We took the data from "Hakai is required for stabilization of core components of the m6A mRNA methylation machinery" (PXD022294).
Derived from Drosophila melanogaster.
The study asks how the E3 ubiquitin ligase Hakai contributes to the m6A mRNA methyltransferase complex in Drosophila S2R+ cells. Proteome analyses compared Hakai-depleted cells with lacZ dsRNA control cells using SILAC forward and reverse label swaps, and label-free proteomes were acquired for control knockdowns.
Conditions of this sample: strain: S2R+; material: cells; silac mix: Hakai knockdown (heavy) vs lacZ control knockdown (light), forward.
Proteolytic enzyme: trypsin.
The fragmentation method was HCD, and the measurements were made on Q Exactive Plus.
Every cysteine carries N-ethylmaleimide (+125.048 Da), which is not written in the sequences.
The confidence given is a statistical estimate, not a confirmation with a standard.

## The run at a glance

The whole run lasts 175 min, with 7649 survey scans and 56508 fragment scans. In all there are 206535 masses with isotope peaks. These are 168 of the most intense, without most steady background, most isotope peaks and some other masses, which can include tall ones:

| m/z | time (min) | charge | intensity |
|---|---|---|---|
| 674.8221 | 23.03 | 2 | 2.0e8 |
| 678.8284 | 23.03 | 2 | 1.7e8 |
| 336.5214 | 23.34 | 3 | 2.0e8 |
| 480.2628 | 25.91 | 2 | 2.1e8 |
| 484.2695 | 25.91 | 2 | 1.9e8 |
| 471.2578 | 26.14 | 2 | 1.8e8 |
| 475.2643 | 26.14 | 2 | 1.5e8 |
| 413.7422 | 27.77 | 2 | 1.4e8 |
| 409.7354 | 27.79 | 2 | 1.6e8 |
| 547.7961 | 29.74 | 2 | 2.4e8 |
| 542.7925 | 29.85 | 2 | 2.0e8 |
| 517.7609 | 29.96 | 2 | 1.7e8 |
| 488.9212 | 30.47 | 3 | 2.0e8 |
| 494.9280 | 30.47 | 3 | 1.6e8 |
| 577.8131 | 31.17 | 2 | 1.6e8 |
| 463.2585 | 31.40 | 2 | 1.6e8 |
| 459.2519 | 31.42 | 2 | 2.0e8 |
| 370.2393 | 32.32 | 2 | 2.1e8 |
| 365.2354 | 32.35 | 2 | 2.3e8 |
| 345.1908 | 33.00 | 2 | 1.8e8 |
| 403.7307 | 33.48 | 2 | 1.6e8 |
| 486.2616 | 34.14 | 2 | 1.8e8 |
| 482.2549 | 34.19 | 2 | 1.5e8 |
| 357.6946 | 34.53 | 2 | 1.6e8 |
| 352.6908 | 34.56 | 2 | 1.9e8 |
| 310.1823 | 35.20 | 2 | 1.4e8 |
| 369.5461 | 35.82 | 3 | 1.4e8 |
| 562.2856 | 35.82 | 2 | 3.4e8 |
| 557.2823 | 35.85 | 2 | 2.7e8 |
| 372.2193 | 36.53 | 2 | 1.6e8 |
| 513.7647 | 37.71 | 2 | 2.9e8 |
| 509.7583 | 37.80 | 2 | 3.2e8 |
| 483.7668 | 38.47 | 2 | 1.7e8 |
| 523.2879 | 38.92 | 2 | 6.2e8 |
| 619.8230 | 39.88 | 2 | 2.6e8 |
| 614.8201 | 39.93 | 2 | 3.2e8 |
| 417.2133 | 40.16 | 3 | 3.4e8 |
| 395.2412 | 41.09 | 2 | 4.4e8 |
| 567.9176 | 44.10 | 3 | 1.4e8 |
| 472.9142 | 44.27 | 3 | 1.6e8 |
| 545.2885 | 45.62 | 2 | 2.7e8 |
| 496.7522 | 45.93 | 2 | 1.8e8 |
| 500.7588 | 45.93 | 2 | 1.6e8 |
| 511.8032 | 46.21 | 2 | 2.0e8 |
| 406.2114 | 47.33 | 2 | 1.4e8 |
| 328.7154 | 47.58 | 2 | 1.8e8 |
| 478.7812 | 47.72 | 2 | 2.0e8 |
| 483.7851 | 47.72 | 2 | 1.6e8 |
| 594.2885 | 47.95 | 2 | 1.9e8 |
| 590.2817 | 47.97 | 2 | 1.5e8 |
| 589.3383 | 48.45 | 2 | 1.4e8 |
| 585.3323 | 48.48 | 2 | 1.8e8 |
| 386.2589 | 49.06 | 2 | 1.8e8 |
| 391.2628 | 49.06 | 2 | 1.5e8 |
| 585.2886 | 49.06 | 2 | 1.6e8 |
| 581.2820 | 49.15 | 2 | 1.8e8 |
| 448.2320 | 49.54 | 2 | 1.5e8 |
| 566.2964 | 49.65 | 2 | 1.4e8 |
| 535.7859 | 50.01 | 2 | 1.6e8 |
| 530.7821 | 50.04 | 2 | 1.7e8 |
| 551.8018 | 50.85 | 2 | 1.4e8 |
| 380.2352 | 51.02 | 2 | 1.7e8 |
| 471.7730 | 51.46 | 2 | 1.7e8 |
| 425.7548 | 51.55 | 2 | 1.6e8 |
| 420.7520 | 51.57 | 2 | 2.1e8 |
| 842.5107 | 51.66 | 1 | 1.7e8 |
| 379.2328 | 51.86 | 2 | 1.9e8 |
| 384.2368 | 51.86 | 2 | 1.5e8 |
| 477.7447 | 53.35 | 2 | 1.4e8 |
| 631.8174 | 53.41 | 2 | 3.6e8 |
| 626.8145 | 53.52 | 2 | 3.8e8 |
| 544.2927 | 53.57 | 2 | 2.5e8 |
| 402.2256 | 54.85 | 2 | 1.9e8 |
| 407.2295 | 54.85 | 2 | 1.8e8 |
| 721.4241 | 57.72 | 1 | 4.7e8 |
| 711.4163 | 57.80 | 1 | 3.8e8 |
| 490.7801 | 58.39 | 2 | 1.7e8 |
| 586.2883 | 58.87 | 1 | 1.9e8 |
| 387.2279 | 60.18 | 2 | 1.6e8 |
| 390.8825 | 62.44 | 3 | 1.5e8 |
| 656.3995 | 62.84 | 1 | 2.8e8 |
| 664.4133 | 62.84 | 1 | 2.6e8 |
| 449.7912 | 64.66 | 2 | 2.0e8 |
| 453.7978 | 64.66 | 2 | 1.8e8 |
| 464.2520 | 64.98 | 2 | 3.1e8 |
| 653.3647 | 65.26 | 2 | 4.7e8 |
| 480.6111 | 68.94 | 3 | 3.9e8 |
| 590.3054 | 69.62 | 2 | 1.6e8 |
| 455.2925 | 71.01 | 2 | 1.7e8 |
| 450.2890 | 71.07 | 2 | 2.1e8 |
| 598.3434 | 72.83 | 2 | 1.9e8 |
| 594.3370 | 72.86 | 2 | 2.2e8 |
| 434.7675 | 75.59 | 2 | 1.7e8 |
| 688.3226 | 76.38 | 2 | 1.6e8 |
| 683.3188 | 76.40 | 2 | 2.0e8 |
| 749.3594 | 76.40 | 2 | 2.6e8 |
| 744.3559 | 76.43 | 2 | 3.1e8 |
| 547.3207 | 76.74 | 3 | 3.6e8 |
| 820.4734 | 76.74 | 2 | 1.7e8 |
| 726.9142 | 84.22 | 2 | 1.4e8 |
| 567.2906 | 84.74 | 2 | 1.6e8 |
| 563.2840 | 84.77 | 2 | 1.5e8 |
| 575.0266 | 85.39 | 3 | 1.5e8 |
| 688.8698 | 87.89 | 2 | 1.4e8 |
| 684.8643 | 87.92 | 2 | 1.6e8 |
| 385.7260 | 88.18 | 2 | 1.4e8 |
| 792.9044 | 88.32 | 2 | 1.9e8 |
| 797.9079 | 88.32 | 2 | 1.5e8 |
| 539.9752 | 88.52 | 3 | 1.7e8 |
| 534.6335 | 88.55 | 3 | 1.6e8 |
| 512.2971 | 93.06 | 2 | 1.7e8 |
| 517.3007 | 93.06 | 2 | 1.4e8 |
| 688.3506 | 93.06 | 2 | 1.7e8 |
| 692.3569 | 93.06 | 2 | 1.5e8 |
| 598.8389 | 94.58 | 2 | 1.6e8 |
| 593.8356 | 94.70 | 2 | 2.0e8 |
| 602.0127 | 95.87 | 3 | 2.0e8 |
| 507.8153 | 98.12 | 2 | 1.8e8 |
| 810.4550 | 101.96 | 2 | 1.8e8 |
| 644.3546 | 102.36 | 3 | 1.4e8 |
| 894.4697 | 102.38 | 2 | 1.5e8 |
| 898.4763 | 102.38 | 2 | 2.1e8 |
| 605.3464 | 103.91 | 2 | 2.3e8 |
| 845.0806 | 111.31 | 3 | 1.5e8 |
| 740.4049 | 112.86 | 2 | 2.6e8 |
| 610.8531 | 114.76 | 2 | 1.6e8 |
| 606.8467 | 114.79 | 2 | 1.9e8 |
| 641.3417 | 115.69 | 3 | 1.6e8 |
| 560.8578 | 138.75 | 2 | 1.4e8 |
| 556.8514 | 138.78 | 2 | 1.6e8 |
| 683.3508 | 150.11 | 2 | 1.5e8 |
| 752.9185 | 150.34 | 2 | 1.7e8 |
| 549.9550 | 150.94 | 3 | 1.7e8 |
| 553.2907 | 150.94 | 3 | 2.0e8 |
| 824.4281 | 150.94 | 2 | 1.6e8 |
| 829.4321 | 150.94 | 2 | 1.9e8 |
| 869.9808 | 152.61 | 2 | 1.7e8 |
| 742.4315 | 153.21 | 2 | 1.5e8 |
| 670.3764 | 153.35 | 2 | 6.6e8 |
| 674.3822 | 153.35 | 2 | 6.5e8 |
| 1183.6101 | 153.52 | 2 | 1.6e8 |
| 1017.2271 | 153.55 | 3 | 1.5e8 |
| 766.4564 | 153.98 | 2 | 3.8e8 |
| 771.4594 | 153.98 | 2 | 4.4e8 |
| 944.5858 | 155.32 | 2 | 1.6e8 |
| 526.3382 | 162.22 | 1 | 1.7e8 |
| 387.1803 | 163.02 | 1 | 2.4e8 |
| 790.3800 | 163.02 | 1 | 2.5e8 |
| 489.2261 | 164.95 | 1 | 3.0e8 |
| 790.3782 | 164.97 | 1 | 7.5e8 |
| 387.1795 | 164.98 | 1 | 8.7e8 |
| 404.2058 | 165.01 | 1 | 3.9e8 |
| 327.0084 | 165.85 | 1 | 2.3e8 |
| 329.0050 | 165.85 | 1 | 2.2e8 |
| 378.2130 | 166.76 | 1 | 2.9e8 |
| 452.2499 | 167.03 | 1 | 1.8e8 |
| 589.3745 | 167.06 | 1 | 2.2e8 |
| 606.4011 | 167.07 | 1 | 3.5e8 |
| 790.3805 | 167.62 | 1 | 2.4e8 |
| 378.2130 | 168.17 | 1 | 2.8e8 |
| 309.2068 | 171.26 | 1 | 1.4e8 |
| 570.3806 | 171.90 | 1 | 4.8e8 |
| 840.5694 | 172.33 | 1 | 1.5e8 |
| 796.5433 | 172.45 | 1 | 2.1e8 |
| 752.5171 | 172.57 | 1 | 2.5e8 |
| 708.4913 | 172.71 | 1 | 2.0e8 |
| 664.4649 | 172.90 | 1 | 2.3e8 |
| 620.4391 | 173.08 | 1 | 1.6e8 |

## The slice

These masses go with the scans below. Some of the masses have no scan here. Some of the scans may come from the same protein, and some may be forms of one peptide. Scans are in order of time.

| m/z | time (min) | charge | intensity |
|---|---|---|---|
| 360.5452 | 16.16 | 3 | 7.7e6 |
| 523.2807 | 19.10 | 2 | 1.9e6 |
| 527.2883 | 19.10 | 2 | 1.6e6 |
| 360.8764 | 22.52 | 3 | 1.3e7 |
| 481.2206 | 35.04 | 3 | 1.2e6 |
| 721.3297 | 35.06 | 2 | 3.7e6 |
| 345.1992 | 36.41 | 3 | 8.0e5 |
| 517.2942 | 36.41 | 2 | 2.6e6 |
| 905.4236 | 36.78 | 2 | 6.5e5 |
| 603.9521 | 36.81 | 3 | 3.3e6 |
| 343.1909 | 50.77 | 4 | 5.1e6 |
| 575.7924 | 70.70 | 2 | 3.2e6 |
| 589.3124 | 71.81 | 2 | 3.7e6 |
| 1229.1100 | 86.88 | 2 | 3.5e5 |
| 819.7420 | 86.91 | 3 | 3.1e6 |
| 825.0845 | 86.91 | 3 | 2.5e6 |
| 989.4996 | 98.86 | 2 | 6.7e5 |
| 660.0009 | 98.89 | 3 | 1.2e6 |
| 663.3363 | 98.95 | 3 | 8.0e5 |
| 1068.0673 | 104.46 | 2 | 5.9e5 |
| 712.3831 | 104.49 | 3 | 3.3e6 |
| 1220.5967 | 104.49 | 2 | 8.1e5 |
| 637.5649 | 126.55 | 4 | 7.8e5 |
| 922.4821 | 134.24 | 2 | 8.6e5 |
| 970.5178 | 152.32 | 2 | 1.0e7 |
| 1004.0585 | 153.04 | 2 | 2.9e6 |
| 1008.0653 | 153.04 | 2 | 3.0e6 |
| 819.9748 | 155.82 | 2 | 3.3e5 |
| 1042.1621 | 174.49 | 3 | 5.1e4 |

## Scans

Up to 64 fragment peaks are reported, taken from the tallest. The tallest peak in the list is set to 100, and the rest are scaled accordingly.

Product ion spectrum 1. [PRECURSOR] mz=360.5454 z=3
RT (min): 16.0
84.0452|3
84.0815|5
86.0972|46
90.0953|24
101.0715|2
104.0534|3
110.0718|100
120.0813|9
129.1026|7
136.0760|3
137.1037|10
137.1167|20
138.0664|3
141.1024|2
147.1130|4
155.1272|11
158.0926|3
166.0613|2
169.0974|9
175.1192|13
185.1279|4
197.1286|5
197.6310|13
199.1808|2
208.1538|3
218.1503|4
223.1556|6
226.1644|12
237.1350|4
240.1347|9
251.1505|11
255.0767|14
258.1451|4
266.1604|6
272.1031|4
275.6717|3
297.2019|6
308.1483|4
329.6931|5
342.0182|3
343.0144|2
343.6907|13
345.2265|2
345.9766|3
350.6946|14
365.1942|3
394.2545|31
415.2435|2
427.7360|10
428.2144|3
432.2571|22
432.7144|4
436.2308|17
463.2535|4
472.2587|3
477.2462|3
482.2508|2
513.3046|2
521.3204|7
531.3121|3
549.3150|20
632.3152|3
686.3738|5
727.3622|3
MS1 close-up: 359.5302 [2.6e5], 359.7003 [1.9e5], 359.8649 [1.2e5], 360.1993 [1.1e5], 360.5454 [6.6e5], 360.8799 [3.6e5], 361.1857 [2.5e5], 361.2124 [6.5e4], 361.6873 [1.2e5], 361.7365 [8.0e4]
Annotated peaks: -
Peptide call: unknown

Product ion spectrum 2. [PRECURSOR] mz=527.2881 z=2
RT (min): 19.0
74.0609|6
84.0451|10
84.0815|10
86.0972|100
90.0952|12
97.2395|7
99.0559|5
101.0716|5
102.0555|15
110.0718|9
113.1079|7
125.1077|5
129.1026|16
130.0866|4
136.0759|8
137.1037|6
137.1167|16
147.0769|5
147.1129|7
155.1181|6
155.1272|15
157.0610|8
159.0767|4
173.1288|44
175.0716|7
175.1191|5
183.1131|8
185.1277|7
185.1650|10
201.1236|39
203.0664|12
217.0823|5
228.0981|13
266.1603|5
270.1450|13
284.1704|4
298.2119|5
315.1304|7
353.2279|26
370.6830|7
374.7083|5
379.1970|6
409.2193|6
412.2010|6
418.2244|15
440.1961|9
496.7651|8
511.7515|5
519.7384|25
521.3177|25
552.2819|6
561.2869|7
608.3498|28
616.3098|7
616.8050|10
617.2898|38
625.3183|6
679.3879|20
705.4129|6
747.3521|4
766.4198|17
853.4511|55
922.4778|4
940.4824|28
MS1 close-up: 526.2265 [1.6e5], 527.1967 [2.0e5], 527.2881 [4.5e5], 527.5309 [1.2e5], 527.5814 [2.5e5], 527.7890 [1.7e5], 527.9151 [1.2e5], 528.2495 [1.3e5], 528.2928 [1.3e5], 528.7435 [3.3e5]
Annotated peaks:
155.13,y1
353.23,y3
521.32,y5
608.35,y6
679.39,y7
766.42,y8
853.45,y9
940.48,y10
201.12,b2
137.12,y1-H2O
374.71,y8-H2O^2
418.22,y9-H2O^2
922.48,y10-H2O
183.11,b2-H2O
270.15,b3-H2O
173.13,a2
147.08,internal SS-CO
157.06,internal SS-H2O
159.08,internal SA
175.07,internal SS
74.06,imm T
86.10,imm L/I
Peptide call: LSSSASPAPTK[+8.0142]
Assignment confidence: 0.99

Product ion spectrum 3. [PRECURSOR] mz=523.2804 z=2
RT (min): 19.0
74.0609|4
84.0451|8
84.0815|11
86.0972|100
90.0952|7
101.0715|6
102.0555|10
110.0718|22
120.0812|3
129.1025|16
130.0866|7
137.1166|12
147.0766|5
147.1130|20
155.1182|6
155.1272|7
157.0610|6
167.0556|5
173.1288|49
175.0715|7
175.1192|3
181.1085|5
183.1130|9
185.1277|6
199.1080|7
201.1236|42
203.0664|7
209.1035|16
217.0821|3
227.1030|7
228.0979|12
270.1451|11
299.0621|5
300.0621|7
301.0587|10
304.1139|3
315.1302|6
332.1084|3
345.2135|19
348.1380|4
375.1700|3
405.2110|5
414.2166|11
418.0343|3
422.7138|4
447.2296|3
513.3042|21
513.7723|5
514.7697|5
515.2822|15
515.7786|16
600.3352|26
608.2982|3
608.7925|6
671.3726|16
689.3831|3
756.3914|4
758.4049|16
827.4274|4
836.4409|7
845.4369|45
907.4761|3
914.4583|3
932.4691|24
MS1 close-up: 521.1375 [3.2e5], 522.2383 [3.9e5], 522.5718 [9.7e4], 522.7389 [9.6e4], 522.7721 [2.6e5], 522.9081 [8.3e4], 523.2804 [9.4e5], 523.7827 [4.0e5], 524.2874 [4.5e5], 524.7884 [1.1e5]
Against scan 2, this peptide measures about 8.02 Da lighter. The peaks in common include scan 2's b2. Shifted by that mass: that scan's y1 to 147.11, y3 to 345.21, y5 to 513.30, y6 to 600.34, y7 to 671.37.
Annotated peaks:
147.11,y1
345.21,y3
513.30,y5
600.34,y6
671.37,y7
758.40,y8
845.44,y9
932.47,y10
201.12,b2
129.10,y1-H2O
130.09,y1-NH3
827.43,y9-H2O
414.22,y9-H2O^2
914.46,y10-H2O
183.11,b2-H2O
270.15,b3-H2O
173.13,a2
514.77,p-NH3^2
147.08,internal SS-CO
157.06,internal SS-H2O
175.07,internal SS
199.11,internal PT
74.06,imm T
84.08,imm K-NH3
86.10,imm L/I
Peptide call: LSSSASPAPTK
Assignment confidence: 0.99

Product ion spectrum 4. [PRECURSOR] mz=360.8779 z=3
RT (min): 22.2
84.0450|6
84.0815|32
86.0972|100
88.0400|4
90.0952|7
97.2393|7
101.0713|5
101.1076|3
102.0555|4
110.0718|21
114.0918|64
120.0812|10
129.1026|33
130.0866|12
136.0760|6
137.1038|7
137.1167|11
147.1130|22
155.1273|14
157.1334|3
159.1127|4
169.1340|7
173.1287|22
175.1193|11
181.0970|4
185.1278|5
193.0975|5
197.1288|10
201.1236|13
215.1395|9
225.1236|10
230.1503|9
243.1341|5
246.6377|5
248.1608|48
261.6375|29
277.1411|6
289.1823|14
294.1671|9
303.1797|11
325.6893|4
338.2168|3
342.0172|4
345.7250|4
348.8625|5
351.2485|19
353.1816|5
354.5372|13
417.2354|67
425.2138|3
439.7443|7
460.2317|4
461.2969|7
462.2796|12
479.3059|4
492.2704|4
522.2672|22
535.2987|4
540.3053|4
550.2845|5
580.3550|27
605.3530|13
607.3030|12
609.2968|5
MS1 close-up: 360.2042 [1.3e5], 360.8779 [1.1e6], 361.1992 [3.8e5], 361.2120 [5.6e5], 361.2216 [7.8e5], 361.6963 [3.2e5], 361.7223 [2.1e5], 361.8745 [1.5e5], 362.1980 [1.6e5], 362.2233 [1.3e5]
Annotated peaks:
147.11,y1
248.16,y2
294.17,b2
492.27,b4
246.64,b4^2
605.35,b5
303.18,b5^2
417.24,b7^2
129.10,y1-H2O
130.09,y1-NH3
230.15,y2-H2O
277.14,b2-NH3
540.31,internal PTLLD
84.08,imm K-NH3
86.10,imm L/I
88.04,imm D
101.11,imm K
110.07,imm H
Peptide call: HRPTLLDTK
Assignment confidence: 0.98

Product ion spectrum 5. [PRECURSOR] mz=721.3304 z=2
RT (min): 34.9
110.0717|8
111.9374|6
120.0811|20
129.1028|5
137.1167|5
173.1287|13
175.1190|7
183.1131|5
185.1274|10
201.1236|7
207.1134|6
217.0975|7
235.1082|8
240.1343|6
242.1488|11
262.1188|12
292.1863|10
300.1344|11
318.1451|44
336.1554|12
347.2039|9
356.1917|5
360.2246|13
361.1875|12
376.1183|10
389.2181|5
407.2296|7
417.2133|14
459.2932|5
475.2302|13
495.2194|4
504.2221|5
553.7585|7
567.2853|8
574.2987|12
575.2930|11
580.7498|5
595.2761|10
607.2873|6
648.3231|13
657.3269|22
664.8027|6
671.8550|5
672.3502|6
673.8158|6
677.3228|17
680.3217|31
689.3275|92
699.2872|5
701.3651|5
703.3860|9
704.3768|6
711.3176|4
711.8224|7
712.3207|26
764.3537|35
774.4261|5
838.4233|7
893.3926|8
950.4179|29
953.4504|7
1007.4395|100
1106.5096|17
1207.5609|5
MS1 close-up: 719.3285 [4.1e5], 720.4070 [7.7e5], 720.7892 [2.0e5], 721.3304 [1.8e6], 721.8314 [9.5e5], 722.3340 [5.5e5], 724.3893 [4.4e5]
Annotated peaks:
175.12,y1
347.20,y3
677.32,y7
764.35,y8
893.39,y9
950.42,y10
1007.44,y11
504.22,y11^2
1106.51,y12
553.76,y12^2
1207.56,y13
235.11,b2
336.16,b3
495.22,y11-H2O^2
595.28,y13-H2O^2
217.10,b2-H2O
318.15,b3-H2O
417.21,b4-H2O
207.11,a2
712.32,p-H2O^2
173.13,internal TV-CO
183.11,internal TV-H2O
201.12,internal TV
120.08,imm F
Peptide call: FSTVGGESGSADTAR
Assignment confidence: 0.99

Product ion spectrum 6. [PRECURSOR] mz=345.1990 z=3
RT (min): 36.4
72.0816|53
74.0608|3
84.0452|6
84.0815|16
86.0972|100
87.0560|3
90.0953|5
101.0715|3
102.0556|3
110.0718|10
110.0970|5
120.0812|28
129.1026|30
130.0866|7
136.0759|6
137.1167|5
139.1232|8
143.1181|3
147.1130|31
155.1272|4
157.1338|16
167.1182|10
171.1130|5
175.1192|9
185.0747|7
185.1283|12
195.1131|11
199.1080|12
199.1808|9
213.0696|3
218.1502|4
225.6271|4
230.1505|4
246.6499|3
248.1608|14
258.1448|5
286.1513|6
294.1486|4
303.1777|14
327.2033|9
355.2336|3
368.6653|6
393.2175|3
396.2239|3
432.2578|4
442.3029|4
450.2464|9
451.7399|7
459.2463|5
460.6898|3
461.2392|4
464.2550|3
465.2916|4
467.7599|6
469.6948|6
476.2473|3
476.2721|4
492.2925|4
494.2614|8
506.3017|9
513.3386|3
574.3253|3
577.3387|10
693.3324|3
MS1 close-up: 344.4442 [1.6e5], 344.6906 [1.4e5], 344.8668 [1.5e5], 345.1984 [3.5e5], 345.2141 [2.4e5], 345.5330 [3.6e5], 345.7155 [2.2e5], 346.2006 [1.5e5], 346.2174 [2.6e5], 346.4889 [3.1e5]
Annotated peaks:
175.12,y1
303.18,y2
450.25,y3
225.63,y3^2
693.33,y5
467.76,y7^2
286.15,y2-NH3
459.25,y7-NH3^2
72.08,imm V
84.05,imm E-H2O
84.08,imm K-NH3
86.10,imm L/I
87.06,imm N
101.07,imm Q
102.06,imm E
120.08,imm F
Peptide call: VKIENFQR
Assignment confidence: 0.95

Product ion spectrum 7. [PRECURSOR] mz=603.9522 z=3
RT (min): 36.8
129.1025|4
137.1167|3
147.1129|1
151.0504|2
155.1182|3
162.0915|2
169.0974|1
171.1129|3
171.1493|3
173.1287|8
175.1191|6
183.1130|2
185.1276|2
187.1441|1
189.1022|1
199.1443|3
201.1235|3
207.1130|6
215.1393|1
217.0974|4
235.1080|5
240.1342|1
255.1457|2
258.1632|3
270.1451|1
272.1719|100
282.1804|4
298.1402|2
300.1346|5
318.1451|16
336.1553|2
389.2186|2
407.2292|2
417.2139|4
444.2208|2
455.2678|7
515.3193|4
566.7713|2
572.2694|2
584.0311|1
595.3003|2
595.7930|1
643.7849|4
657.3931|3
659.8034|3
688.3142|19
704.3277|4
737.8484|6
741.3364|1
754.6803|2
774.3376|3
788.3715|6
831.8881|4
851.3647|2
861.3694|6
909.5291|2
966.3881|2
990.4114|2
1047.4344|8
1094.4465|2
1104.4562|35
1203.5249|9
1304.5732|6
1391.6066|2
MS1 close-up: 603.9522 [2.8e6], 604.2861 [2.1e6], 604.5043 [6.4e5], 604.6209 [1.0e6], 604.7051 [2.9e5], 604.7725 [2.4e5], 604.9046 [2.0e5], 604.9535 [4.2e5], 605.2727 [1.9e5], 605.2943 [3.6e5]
Compared with scan 5, this peptide measures about 368.19 Da heavier. Shared peaks include scan 5's b2, b3 and y1. Shifted by that mass, divided by the ion's charge: that scan's y11^2 to 688.31 (y14^2 here), y12^2 to 737.85 (y15^2 here).
Annotated peaks:
175.12,y1
272.17,y2
566.77,y11^2
659.80,y13^2
688.31,y14^2
737.85,y15^2
788.37,y16^2
831.89,y17^2
235.11,b2
336.16,b3
255.15,y2-NH3
217.10,b2-H2O
318.15,b3-H2O
417.21,b4-H2O
207.11,a2
173.13,internal TV-CO
183.11,internal TV-H2O
201.12,internal TV
444.22,internal DTAR
Peptide call: FSTVGGESGSADTARDPR
Assignment confidence: 0.90

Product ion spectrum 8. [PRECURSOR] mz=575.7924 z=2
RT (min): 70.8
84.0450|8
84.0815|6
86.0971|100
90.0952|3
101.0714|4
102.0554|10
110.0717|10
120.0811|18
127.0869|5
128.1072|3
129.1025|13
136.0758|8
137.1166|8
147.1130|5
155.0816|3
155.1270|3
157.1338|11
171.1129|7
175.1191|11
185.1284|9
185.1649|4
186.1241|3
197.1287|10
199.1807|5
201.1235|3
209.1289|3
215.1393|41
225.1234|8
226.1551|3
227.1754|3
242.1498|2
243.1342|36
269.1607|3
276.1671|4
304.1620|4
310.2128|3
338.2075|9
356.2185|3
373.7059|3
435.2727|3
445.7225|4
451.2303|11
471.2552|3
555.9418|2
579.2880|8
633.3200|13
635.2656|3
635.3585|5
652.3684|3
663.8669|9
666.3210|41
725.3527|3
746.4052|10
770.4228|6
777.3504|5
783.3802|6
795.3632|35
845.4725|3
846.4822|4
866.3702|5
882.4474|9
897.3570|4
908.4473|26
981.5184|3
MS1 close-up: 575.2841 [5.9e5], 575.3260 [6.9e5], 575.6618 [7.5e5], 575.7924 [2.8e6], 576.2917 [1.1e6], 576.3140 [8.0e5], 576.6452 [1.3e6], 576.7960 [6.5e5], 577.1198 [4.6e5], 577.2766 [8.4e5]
Annotated peaks:
175.12,y1
304.16,y2
451.23,y3
579.29,y4
666.32,y5
795.36,y6
908.45,y7
243.13,b2
356.22,b3
777.35,y6-H2O
445.72,y7-H2O^2
225.12,b2-H2O
338.21,b3-H2O
102.06,a1
215.14,a2
199.18,internal LL-CO
227.18,internal LL
84.05,imm E-H2O
86.10,imm L/I
101.07,imm Q
120.08,imm F
Peptide call: ELLESQFER
Assignment confidence: 0.99

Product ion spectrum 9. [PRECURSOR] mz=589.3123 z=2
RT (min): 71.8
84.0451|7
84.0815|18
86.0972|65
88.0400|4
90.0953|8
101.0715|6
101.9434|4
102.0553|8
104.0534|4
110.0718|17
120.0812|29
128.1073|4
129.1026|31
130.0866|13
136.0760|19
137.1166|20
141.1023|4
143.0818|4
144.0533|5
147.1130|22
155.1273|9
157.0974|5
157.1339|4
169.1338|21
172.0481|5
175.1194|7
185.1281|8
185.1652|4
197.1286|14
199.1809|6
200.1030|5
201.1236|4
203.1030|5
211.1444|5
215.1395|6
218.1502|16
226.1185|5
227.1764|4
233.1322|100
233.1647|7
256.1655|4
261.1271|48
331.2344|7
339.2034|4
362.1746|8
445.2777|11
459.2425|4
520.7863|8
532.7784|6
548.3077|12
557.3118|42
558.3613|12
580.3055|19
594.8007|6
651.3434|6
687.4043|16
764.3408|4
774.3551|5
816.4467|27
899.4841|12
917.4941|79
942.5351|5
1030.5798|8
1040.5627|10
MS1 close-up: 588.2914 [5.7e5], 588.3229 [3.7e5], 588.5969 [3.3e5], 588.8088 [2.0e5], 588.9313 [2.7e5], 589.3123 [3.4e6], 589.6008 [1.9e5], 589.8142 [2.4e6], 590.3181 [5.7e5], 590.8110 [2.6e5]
Annotated peaks:
147.11,y1
218.15,y2
331.23,y3
445.28,y4
558.36,y5
687.40,y6
816.45,y7
917.49,y8
1030.58,y9
261.13,b2
362.17,b3
129.10,y1-H2O
130.09,y1-NH3
201.12,y2-NH3
899.48,y8-H2O
197.13,b2-CH4SO
233.13,a2
557.31,p-CH4SO^2
580.31,p-H2O^2
157.13,internal LA-CO
185.13,internal LA
215.14,internal LT
84.05,imm E-H2O
84.08,imm K-NH3
86.10,imm L/I
102.06,imm E
104.05,imm M
Peptide call: M[+15.9949]LTEELNLAK
Assignment confidence: 0.99

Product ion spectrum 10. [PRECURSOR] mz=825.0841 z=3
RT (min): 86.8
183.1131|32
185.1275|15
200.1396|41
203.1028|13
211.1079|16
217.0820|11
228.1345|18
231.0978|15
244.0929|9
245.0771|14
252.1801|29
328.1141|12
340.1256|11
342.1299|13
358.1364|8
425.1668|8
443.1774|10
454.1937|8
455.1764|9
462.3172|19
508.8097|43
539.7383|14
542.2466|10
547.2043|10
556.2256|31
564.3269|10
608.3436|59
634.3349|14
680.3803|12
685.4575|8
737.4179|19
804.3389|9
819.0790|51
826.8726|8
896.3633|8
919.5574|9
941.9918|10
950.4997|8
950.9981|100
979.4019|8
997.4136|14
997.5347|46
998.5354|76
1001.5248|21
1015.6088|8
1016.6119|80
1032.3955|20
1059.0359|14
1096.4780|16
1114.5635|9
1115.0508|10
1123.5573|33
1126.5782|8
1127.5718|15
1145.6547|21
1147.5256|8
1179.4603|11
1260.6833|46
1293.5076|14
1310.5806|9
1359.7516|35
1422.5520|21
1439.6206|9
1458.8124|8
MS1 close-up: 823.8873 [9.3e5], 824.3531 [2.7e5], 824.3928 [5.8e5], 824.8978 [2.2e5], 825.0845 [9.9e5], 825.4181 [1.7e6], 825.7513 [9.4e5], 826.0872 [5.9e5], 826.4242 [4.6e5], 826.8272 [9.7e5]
Annotated peaks:
252.18,y2
462.32,y4
685.46,y6
919.56,y8
1016.61,y9
508.81,y9^2
1145.65,y10
1260.68,y11
1359.75,y12
680.38,y12^2
1458.81,y13
951.00,y17^2
1001.52,y18^2
1059.04,y19^2
1123.56,y20^2
228.13,b2
564.33,y10-H2O^2
941.99,y17-H2O^2
1115.05,y20-NH3^2
211.11,b2-NH3
454.19,b4-H2O
455.18,b4-NH3
556.23,b5-NH3
896.36,b8-H2O
997.41,b9-H2O
1096.48,b10-H2O
1310.58,b12-H2O
1439.62,b13-H2O
200.14,a2
819.08,p-H2O^3
203.10,internal ET-CO
217.08,internal DT
231.10,internal ET
245.08,internal ED
342.13,internal PDE
443.18,internal EDTP
542.25,internal PDETV
Peptide call: QVEDTPDETVVDEPSFSK[+8.0142]PLPK[+8.0142]
Assignment confidence: 0.99

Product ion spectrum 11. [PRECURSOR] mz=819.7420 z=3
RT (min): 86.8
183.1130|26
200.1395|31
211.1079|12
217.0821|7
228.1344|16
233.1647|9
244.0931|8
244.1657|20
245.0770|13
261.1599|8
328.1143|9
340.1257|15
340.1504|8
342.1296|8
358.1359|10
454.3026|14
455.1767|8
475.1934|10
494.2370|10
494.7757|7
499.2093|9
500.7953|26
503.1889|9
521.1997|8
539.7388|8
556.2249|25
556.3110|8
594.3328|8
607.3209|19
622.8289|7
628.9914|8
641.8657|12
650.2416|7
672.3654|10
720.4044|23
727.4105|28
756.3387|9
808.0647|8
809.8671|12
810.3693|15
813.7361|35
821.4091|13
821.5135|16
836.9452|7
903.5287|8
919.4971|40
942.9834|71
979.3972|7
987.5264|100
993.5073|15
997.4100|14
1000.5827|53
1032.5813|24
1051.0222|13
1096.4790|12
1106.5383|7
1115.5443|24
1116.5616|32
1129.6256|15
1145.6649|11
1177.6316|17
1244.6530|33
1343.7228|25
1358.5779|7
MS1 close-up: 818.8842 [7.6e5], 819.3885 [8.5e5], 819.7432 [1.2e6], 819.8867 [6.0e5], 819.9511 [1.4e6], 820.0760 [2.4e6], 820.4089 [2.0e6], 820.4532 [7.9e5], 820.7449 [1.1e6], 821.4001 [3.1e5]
Relative to scan 10, this peptide measures about 16.03 Da lighter. Recurring here: that scan's b2. Shifted by that mass, divided by the ion's charge: that scan's y8 to 903.53, y9 to 1000.58, y9^2 to 500.80, y10 to 1129.63, y11 to 1244.65.
Annotated peaks:
244.17,y2
454.30,y4
903.53,y8
1000.58,y9
500.80,y9^2
1129.63,y10
1244.65,y11
622.83,y11^2
1343.72,y12
672.37,y12^2
836.95,y15^2
942.98,y17^2
993.51,y18^2
1051.02,y19^2
1115.54,y20^2
228.13,b2
556.31,y10-H2O^2
1106.54,y20-H2O^2
211.11,b2-NH3
340.15,b3-NH3
455.18,b4-NH3
556.22,b5-NH3
997.41,b9-H2O
1096.48,b10-H2O
200.14,a2
813.74,p-H2O^3
217.08,internal DT
245.08,internal ED
342.13,internal PDE
Peptide call: QVEDTPDETVVDEPSFSKPLPK
Assignment confidence: 0.99
Another precursor seems to contribute: ENNYEPYPLDQVR, charge 2, m/z 818.89; its peaks: b2 244.09, b3 358.14, b4 521.20, b5 650.24, y6 727.41, y8 987.53, y9 1116.56

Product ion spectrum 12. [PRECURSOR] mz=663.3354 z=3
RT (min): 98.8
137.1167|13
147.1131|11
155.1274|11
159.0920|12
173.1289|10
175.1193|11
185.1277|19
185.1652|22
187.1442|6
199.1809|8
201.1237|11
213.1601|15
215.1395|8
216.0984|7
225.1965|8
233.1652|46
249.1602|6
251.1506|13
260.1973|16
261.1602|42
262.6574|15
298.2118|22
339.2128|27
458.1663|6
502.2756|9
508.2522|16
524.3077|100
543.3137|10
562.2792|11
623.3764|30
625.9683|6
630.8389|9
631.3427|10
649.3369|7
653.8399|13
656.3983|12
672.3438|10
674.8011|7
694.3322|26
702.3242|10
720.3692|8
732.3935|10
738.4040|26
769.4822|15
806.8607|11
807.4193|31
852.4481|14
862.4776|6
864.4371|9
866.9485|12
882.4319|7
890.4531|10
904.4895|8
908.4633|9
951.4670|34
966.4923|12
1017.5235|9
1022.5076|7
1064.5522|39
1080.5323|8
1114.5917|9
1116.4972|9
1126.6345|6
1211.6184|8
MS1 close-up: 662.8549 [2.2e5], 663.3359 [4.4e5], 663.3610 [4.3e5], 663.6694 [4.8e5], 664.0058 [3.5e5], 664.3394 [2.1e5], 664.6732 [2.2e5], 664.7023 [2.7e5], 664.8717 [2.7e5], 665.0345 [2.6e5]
Annotated peaks:
185.13,y1
298.21,y2
524.31,y4
262.66,y4^2
623.38,y5
738.40,y6
852.45,y7
966.49,y8
1080.53,y9
251.15,b2
508.25,b4
694.33,b5
807.42,b6
908.46,b7
1022.51,b8
890.45,b7-H2O
674.80,b11-NH3^2
458.17,internal NNND
159.09,imm W
Peptide call: HLQEWLTNNNDVPELR[+10.0083]
Assignment confidence: 0.99

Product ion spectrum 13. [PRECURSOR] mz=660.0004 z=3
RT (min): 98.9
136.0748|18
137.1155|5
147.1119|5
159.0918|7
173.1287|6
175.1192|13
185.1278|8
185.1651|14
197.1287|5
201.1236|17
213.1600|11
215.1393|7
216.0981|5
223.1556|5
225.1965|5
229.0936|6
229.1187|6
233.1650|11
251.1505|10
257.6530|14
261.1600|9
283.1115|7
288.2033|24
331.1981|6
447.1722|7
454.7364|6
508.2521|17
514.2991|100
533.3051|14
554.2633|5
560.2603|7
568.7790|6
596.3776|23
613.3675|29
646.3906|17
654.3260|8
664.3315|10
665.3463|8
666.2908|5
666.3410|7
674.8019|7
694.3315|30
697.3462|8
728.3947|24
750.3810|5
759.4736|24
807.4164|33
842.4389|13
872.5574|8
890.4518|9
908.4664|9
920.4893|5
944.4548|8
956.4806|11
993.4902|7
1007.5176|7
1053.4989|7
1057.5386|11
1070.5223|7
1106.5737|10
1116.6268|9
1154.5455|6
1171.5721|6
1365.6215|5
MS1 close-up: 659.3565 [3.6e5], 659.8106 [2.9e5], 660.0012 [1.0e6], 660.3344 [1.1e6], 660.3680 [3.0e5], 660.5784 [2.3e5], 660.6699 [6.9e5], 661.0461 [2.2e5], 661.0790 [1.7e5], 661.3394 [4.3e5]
Compared with scan 12, this peptide measures about 10.01 Da lighter. Recurring here: scan 12's b2, b4, b5, b6 and b7. Moved by the same mass, divided by the ion's charge: that scan's y1 to 175.12, y2 to 288.20, y4 to 514.30, y4^2 to 257.65, y5 to 613.37.
Annotated peaks:
175.12,y1
288.20,y2
514.30,y4
257.65,y4^2
613.37,y5
728.39,y6
842.44,y7
956.48,y8
1070.52,y9
1171.57,y10
251.15,b2
508.25,b4
694.33,b5
807.42,b6
908.47,b7
454.74,b7^2
568.78,b9^2
1365.62,b11
1053.50,y9-NH3
1154.55,y10-NH3
890.45,b7-H2O
560.26,b9-NH3^2
674.80,b11-NH3^2
223.16,a2
666.34,a5
654.33,p-NH3^3
197.13,internal VP
215.14,internal LT
216.10,internal TN
229.09,internal NN
159.09,imm W
Peptide call: HLQEWLTNNNDVPELR
Assignment confidence: 0.99

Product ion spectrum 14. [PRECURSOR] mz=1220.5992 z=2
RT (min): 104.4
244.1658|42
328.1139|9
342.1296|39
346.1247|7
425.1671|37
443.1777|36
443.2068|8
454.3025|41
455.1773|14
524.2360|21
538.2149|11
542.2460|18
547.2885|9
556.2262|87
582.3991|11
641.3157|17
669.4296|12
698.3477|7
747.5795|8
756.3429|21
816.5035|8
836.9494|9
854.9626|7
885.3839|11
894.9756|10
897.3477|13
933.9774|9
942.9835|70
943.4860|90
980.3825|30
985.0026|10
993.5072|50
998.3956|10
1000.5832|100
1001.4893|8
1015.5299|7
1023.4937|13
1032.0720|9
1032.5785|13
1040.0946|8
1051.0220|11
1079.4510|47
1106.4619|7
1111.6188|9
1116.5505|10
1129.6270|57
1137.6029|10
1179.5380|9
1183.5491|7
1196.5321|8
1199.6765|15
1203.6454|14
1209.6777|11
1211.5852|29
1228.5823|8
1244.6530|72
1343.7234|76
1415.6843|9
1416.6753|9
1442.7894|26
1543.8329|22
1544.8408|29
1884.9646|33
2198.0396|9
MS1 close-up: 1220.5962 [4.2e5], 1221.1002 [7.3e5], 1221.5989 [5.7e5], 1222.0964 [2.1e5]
Compared with scan 11, this peptide measures about 17.02 Da lighter. Recurring here: scan 11's y9, y10, y11, y12, y15^2, y17^2, y18^2 and y19^2.
Annotated peaks:
244.17,y2
454.30,y4
582.40,y5
669.43,y6
816.50,y7
1000.58,y9
1129.63,y10
1244.65,y11
1343.72,y12
1442.79,y13
1543.83,y14
836.95,y15^2
1884.96,y17
942.98,y17^2
993.51,y18^2
1051.02,y19^2
455.18,b4
556.23,b5
897.35,b8
998.40,b9
1196.53,b11
1111.62,y10-H2O
933.98,y17-H2O^2
985.00,y18-NH3^2
538.21,b5-H2O
980.38,b9-H2O
1079.45,b10-H2O
1211.59,p-H2O^2
328.11,internal EDT-H2O
342.13,internal PDE
346.12,internal EDT
443.18,internal EDTP
542.25,internal PDETV
547.29,internal PSFSK
641.32,internal PDETVV
943.49,y17^2+i
1544.84,y14+i
Peptide call: [-17.0265]-QVEDTPDETVVDEPSFSKPLPK
Assignment confidence: 0.99

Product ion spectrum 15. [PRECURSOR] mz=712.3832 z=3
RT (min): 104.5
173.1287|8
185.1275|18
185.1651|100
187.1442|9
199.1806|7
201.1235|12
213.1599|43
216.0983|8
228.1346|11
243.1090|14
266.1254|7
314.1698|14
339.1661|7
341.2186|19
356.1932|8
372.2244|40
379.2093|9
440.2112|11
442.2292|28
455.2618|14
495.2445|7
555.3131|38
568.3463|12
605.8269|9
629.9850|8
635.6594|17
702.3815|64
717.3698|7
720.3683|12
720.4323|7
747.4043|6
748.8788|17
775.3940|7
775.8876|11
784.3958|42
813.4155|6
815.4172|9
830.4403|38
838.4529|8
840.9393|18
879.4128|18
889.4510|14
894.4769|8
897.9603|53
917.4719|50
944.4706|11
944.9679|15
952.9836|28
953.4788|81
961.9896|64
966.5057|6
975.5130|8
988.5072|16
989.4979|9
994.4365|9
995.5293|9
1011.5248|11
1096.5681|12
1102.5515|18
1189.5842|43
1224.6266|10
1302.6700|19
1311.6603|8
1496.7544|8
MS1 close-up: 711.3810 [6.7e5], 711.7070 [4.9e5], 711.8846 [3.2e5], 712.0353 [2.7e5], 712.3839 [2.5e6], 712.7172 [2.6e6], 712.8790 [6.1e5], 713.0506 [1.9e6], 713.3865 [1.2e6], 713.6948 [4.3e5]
Annotated peaks:
185.13,y1
314.17,y2
442.23,y3
555.31,y4
702.38,y5
830.44,y6
917.47,y7
988.51,y8
1102.55,y9
1189.58,y10
1302.67,y11
720.37,y12^2
1496.75,y13
748.88,y13^2
784.40,y14^2
840.94,y15^2
897.96,y16^2
961.99,y17^2
1011.52,y18^2
213.16,b2
341.22,b3
455.26,b4
568.35,b5
813.42,y6-NH3
775.39,y14-H2O^2
775.89,y14-NH3^2
889.45,y16-NH3^2
952.98,y17-H2O^2
953.48,y17-NH3^2
838.45,b16-H2O^2
185.17,a2
173.13,internal LS-CO
201.12,internal LS
216.10,internal SQ
228.13,internal VQ
243.11,internal QN
266.13,internal AGH
356.19,internal QNI
379.21,internal IAGH
Peptide call: LVQNIAGHLSNASQFLQER[+10.0083]
Assignment confidence: 0.99

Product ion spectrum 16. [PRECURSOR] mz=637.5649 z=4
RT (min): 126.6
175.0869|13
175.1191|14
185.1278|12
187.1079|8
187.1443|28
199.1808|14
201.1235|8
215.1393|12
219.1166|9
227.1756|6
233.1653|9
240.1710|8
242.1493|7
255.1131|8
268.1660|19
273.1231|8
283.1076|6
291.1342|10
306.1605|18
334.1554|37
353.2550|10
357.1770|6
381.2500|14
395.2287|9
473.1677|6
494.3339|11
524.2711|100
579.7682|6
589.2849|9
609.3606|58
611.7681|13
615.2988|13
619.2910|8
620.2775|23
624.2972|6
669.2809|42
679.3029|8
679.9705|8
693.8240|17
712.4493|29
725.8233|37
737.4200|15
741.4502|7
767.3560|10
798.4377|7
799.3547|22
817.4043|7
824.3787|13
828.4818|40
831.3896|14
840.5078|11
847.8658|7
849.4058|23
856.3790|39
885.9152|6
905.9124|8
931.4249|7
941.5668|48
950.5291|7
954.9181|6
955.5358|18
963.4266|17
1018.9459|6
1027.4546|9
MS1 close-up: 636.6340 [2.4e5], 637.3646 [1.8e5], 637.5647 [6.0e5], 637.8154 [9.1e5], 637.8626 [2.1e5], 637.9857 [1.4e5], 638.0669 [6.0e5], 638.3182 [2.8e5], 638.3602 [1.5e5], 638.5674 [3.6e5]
Annotated peaks:
175.12,y1
611.77,y9^2
669.28,y10^2
725.82,y11^2
799.35,y12^2
856.38,y13^2
905.91,y14^2
963.43,y15^2
1027.45,y16^2
268.17,b3
381.25,b4
494.33,b5
737.42,b7
950.53,b9
579.77,y9-CH4SO^2
693.82,y11-CH4SO^2
767.36,y12-CH4SO^2
824.38,y13-CH4SO^2
847.87,y13-NH3^2
931.42,y15-CH4SO^2
954.92,y15-NH3^2
1018.95,y16-NH3^2
240.17,a3
353.26,a4
357.18,internal LQD
Peptide call: GPILLQDVNFLDEM[+15.9949]SHFDRER
Assignment confidence: 0.99

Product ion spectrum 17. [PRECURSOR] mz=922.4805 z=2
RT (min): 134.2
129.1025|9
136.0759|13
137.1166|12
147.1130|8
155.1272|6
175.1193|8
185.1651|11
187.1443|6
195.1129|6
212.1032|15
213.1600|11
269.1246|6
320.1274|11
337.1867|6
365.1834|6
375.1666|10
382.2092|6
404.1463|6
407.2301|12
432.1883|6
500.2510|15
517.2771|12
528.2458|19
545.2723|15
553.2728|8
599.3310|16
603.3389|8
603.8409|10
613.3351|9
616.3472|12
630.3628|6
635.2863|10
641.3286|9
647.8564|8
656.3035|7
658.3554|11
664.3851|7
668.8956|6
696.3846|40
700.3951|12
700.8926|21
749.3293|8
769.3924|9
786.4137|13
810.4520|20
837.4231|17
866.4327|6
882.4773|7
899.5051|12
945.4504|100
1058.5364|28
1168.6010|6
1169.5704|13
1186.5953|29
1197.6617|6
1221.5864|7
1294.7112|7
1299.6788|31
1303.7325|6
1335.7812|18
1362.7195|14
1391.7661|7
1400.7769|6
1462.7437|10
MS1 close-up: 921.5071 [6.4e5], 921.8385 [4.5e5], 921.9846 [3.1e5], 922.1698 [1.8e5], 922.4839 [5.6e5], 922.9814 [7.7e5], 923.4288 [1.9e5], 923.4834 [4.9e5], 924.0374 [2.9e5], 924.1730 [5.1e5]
Annotated peaks:
147.11,y1
407.23,y3
635.29,y4
749.33,y5
945.45,y7
1058.54,y8
1186.60,y9
1299.68,y10
1462.74,y11
837.42,y13^2
382.21,b4
545.27,b5
658.36,b6
786.41,b7
899.51,b8
129.10,y1-H2O
1169.57,y9-NH3
365.18,b4-NH3
528.25,b5-NH3
641.33,b6-NH3
769.39,b7-NH3
882.48,b8-NH3
517.28,a5
630.36,a6
212.10,internal PN
269.12,internal GPN
375.17,internal PNY
432.19,internal GPNY
136.08,imm Y
Peptide call: LGPNYLQIPVNCPYK
Assignment confidence: 0.99

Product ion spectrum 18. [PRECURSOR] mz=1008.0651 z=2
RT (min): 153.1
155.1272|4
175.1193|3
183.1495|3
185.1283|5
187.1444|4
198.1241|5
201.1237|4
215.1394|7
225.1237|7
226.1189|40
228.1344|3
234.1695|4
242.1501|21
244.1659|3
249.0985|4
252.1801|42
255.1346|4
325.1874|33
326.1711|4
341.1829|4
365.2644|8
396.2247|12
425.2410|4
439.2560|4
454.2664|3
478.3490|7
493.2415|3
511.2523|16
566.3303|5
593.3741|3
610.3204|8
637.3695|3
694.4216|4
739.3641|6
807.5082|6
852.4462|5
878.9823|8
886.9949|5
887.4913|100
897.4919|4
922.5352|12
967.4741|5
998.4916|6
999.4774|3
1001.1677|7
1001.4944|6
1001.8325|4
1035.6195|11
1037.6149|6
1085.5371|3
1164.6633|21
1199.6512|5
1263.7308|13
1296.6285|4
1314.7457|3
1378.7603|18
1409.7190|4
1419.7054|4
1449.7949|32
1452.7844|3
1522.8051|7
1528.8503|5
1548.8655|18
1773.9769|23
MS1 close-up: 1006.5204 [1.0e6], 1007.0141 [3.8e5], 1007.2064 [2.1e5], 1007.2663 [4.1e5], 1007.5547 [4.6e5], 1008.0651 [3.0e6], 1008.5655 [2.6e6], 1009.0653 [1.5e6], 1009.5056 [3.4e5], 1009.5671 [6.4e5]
Annotated peaks:
155.13,y1
252.18,y2
365.26,y3
478.35,y4
593.37,y5
694.42,y6
807.51,y7
922.54,y8
1035.62,y9
1164.66,y10
1263.73,y11
1378.76,y12
1449.79,y13
1548.87,y14
1773.98,y16
887.49,y16^2
242.15,b2
566.33,b5
637.37,b6
234.17,y2-H2O
878.98,y16-NH3^2
225.12,b2-NH3
187.14,internal LT-CO
198.12,internal QP-CO
215.14,internal LT
226.12,internal QP
228.13,internal QV
325.19,internal PQV
396.22,internal PQVA
439.26,internal DLLP
511.25,internal PQVAD
610.32,internal PQVADV
Peptide call: LQPQVADVEIDLTDLLPK[+8.0142]
Assignment confidence: 0.99

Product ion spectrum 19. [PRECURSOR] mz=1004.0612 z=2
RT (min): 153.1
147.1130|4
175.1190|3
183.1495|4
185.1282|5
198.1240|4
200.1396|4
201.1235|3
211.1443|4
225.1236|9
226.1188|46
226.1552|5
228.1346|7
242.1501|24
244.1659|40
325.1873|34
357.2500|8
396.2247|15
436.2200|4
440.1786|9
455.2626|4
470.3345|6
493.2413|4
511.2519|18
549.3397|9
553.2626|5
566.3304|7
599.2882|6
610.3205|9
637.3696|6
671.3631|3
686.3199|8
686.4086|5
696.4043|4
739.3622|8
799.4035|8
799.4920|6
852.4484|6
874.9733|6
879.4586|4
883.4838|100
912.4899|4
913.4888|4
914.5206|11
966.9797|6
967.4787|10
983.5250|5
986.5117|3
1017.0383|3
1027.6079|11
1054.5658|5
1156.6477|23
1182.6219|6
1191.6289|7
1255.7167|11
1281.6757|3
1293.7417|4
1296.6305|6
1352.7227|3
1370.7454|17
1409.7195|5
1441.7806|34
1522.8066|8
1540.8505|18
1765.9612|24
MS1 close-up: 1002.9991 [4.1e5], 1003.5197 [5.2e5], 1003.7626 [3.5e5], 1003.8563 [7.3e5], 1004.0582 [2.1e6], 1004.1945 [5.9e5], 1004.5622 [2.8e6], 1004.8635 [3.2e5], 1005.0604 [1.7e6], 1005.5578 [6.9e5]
Compared with scan 18, this peptide measures about 8.01 Da lighter. The peaks in common include scan 18's b2, b5 and b6. Shifted by that mass: that scan's y2 to 244.17, y3 to 357.25, y4 to 470.33, y6 to 686.41, y7 to 799.49.
Annotated peaks:
147.11,y1
244.17,y2
357.25,y3
470.33,y4
686.41,y6
799.49,y7
914.52,y8
1027.61,y9
1156.65,y10
1255.72,y11
1370.75,y12
1441.78,y13
1540.85,y14
1765.96,y16
883.48,y16^2
242.15,b2
566.33,b5
637.37,b6
226.16,y2-H2O
1352.72,y12-H2O
874.97,y16-NH3^2
225.12,b2-NH3
183.15,internal LP-CO
198.12,internal QP-CO
200.14,internal QV-CO
211.14,internal LP
226.12,internal QP
228.13,internal QV
325.19,internal PQV
396.22,internal PQVA
511.25,internal PQVAD
610.32,internal PQVADV
Peptide call: LQPQVADVEIDLTDLLPK
Assignment confidence: 0.99

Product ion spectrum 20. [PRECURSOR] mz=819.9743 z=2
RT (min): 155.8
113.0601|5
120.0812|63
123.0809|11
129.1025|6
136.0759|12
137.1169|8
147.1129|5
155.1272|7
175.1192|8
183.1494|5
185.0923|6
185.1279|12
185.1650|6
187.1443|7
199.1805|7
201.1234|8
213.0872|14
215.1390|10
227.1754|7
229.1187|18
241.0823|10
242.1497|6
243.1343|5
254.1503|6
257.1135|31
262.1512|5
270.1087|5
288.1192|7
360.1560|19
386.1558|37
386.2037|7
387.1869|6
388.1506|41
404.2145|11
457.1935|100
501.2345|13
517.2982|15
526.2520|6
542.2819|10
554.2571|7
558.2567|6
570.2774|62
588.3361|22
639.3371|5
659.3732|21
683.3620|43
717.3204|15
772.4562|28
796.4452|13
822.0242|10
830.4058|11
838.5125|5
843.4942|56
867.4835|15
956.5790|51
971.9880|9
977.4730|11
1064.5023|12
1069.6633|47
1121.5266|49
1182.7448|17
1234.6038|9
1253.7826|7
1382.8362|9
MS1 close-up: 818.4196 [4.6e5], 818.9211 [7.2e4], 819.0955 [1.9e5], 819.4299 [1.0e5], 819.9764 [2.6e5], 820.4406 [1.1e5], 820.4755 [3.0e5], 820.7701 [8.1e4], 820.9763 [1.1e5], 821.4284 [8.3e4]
Annotated peaks:
147.11,y1
404.21,y3
517.30,y4
588.34,y5
659.37,y6
772.46,y7
843.49,y8
956.58,y9
1069.66,y10
1182.74,y11
1253.78,y12
1382.84,y13
257.11,b2
386.16,b3
457.19,b4
570.28,b5
683.36,b6
796.45,b7
867.48,b8
129.10,y1-H2O
386.20,y3-H2O
387.19,y3-NH3
229.12,a2
542.28,a5
185.13,internal AL
199.18,internal LL-CO
227.18,internal LL
242.15,internal LQ
Peptide call: [+26.0157]-TEEALLIALAALQEK
Assignment confidence: 0.90

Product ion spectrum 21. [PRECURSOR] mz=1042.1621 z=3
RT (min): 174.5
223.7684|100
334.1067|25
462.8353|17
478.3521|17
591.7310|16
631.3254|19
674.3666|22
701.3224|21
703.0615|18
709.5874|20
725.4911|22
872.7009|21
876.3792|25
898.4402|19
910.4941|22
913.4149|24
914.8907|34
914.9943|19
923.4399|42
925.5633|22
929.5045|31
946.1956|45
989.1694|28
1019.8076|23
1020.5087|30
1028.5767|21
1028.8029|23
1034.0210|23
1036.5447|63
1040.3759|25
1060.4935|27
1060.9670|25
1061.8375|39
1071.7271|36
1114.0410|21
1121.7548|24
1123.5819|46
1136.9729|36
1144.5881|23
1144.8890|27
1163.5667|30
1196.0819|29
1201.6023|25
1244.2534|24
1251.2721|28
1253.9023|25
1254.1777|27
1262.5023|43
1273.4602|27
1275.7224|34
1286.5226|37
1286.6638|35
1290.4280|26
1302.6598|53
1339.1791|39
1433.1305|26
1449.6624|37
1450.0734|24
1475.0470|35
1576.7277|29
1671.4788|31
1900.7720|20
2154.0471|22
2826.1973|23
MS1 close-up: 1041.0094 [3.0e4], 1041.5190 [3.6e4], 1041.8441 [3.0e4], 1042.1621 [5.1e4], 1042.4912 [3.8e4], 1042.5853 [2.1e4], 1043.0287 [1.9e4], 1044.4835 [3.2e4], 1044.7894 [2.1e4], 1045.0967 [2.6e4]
Annotated peaks: -
Peptide call: none found

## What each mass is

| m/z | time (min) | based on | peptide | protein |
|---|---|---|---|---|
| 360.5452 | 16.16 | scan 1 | unlabelled | - |
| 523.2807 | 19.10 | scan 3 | LSSSASPAPTK | Uncharacterized protein, isoform B (Q9VID9) |
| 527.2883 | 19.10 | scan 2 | LSSSASPAPTK[+8.0142] | Uncharacterized protein, isoform B (Q9VID9) |
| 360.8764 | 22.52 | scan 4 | HRPTLLDTK | Uncharacterized protein, isoform B (Q9VID9) |
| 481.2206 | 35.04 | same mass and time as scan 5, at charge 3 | FSTVGGESGSADTAR | Cat |
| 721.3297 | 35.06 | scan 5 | FSTVGGESGSADTAR | Cat |
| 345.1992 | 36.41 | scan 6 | VKIENFQR | Cat |
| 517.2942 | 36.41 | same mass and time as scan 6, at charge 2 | VKIENFQR | Cat |
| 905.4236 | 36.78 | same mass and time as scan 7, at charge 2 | FSTVGGESGSADTARDPR | Cat |
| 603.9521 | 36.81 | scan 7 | FSTVGGESGSADTARDPR | Cat |
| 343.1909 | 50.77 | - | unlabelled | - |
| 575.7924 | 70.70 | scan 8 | ELLESQFER | Uncharacterized protein, isoform B (Q9VID9) |
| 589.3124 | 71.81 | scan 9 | M[+15.9949]LTEELNLAK | Cat |
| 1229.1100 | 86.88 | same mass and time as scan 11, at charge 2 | QVEDTPDETVVDEPSFSKPLPK | ptch |
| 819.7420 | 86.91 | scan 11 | QVEDTPDETVVDEPSFSKPLPK | ptch |
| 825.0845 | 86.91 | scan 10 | QVEDTPDETVVDEPSFSK[+8.0142]PLPK[+8.0142] | ptch |
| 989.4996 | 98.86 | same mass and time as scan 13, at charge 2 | HLQEWLTNNNDVPELR | Uncharacterized protein, isoform B (Q9VID9) |
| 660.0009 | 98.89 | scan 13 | HLQEWLTNNNDVPELR | Uncharacterized protein, isoform B (Q9VID9) |
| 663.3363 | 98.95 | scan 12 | HLQEWLTNNNDVPELR[+10.0083] | Uncharacterized protein, isoform B (Q9VID9) |
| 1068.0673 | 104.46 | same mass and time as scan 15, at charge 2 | LVQNIAGHLSNASQFLQER[+10.0083] | Cat |
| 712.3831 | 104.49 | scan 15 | LVQNIAGHLSNASQFLQER[+10.0083] | Cat |
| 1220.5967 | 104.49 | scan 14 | [-17.0265]-QVEDTPDETVVDEPSFSKPLPK | ptch |
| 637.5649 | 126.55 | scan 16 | GPILLQDVNFLDEM[+15.9949]SHFDRER | Cat |
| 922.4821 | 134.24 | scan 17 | LGPNYLQIPVNCPYK | Cat |
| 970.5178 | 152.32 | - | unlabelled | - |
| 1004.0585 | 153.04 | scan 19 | LQPQVADVEIDLTDLLPK | ptch |
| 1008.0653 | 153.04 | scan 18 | LQPQVADVEIDLTDLLPK[+8.0142] | ptch |
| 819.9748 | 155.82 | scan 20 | [+26.0157]-TEEALLIALAALQEK | ptch |
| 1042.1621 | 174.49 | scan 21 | unlabelled | - |

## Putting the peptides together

- Scans 2, 3, 4, 8, 12 and 13: 4 peptides of Uncharacterized protein, isoform B (BEST:LD19244, Q9VID9). These scans cover residues 68-83, 140-148, 298-308 and 330-338 of its 2663 residues.
- Scans 5, 6, 7, 9, 15, 16 and 17: 7 peptides of Catalase (Cat, P17336). These scans cover residues 46-66, 111-128, 364-386, 460-478 and 493-502 of its 506 residues.
- Scans 10, 11, 14, 18, 19 and 20: 3 peptides of 28S rRNA (uridine-N(3))-methyltransferase (ptch, A1Z830). These scans cover residues 359-391 and 414-435 of its 485 residues.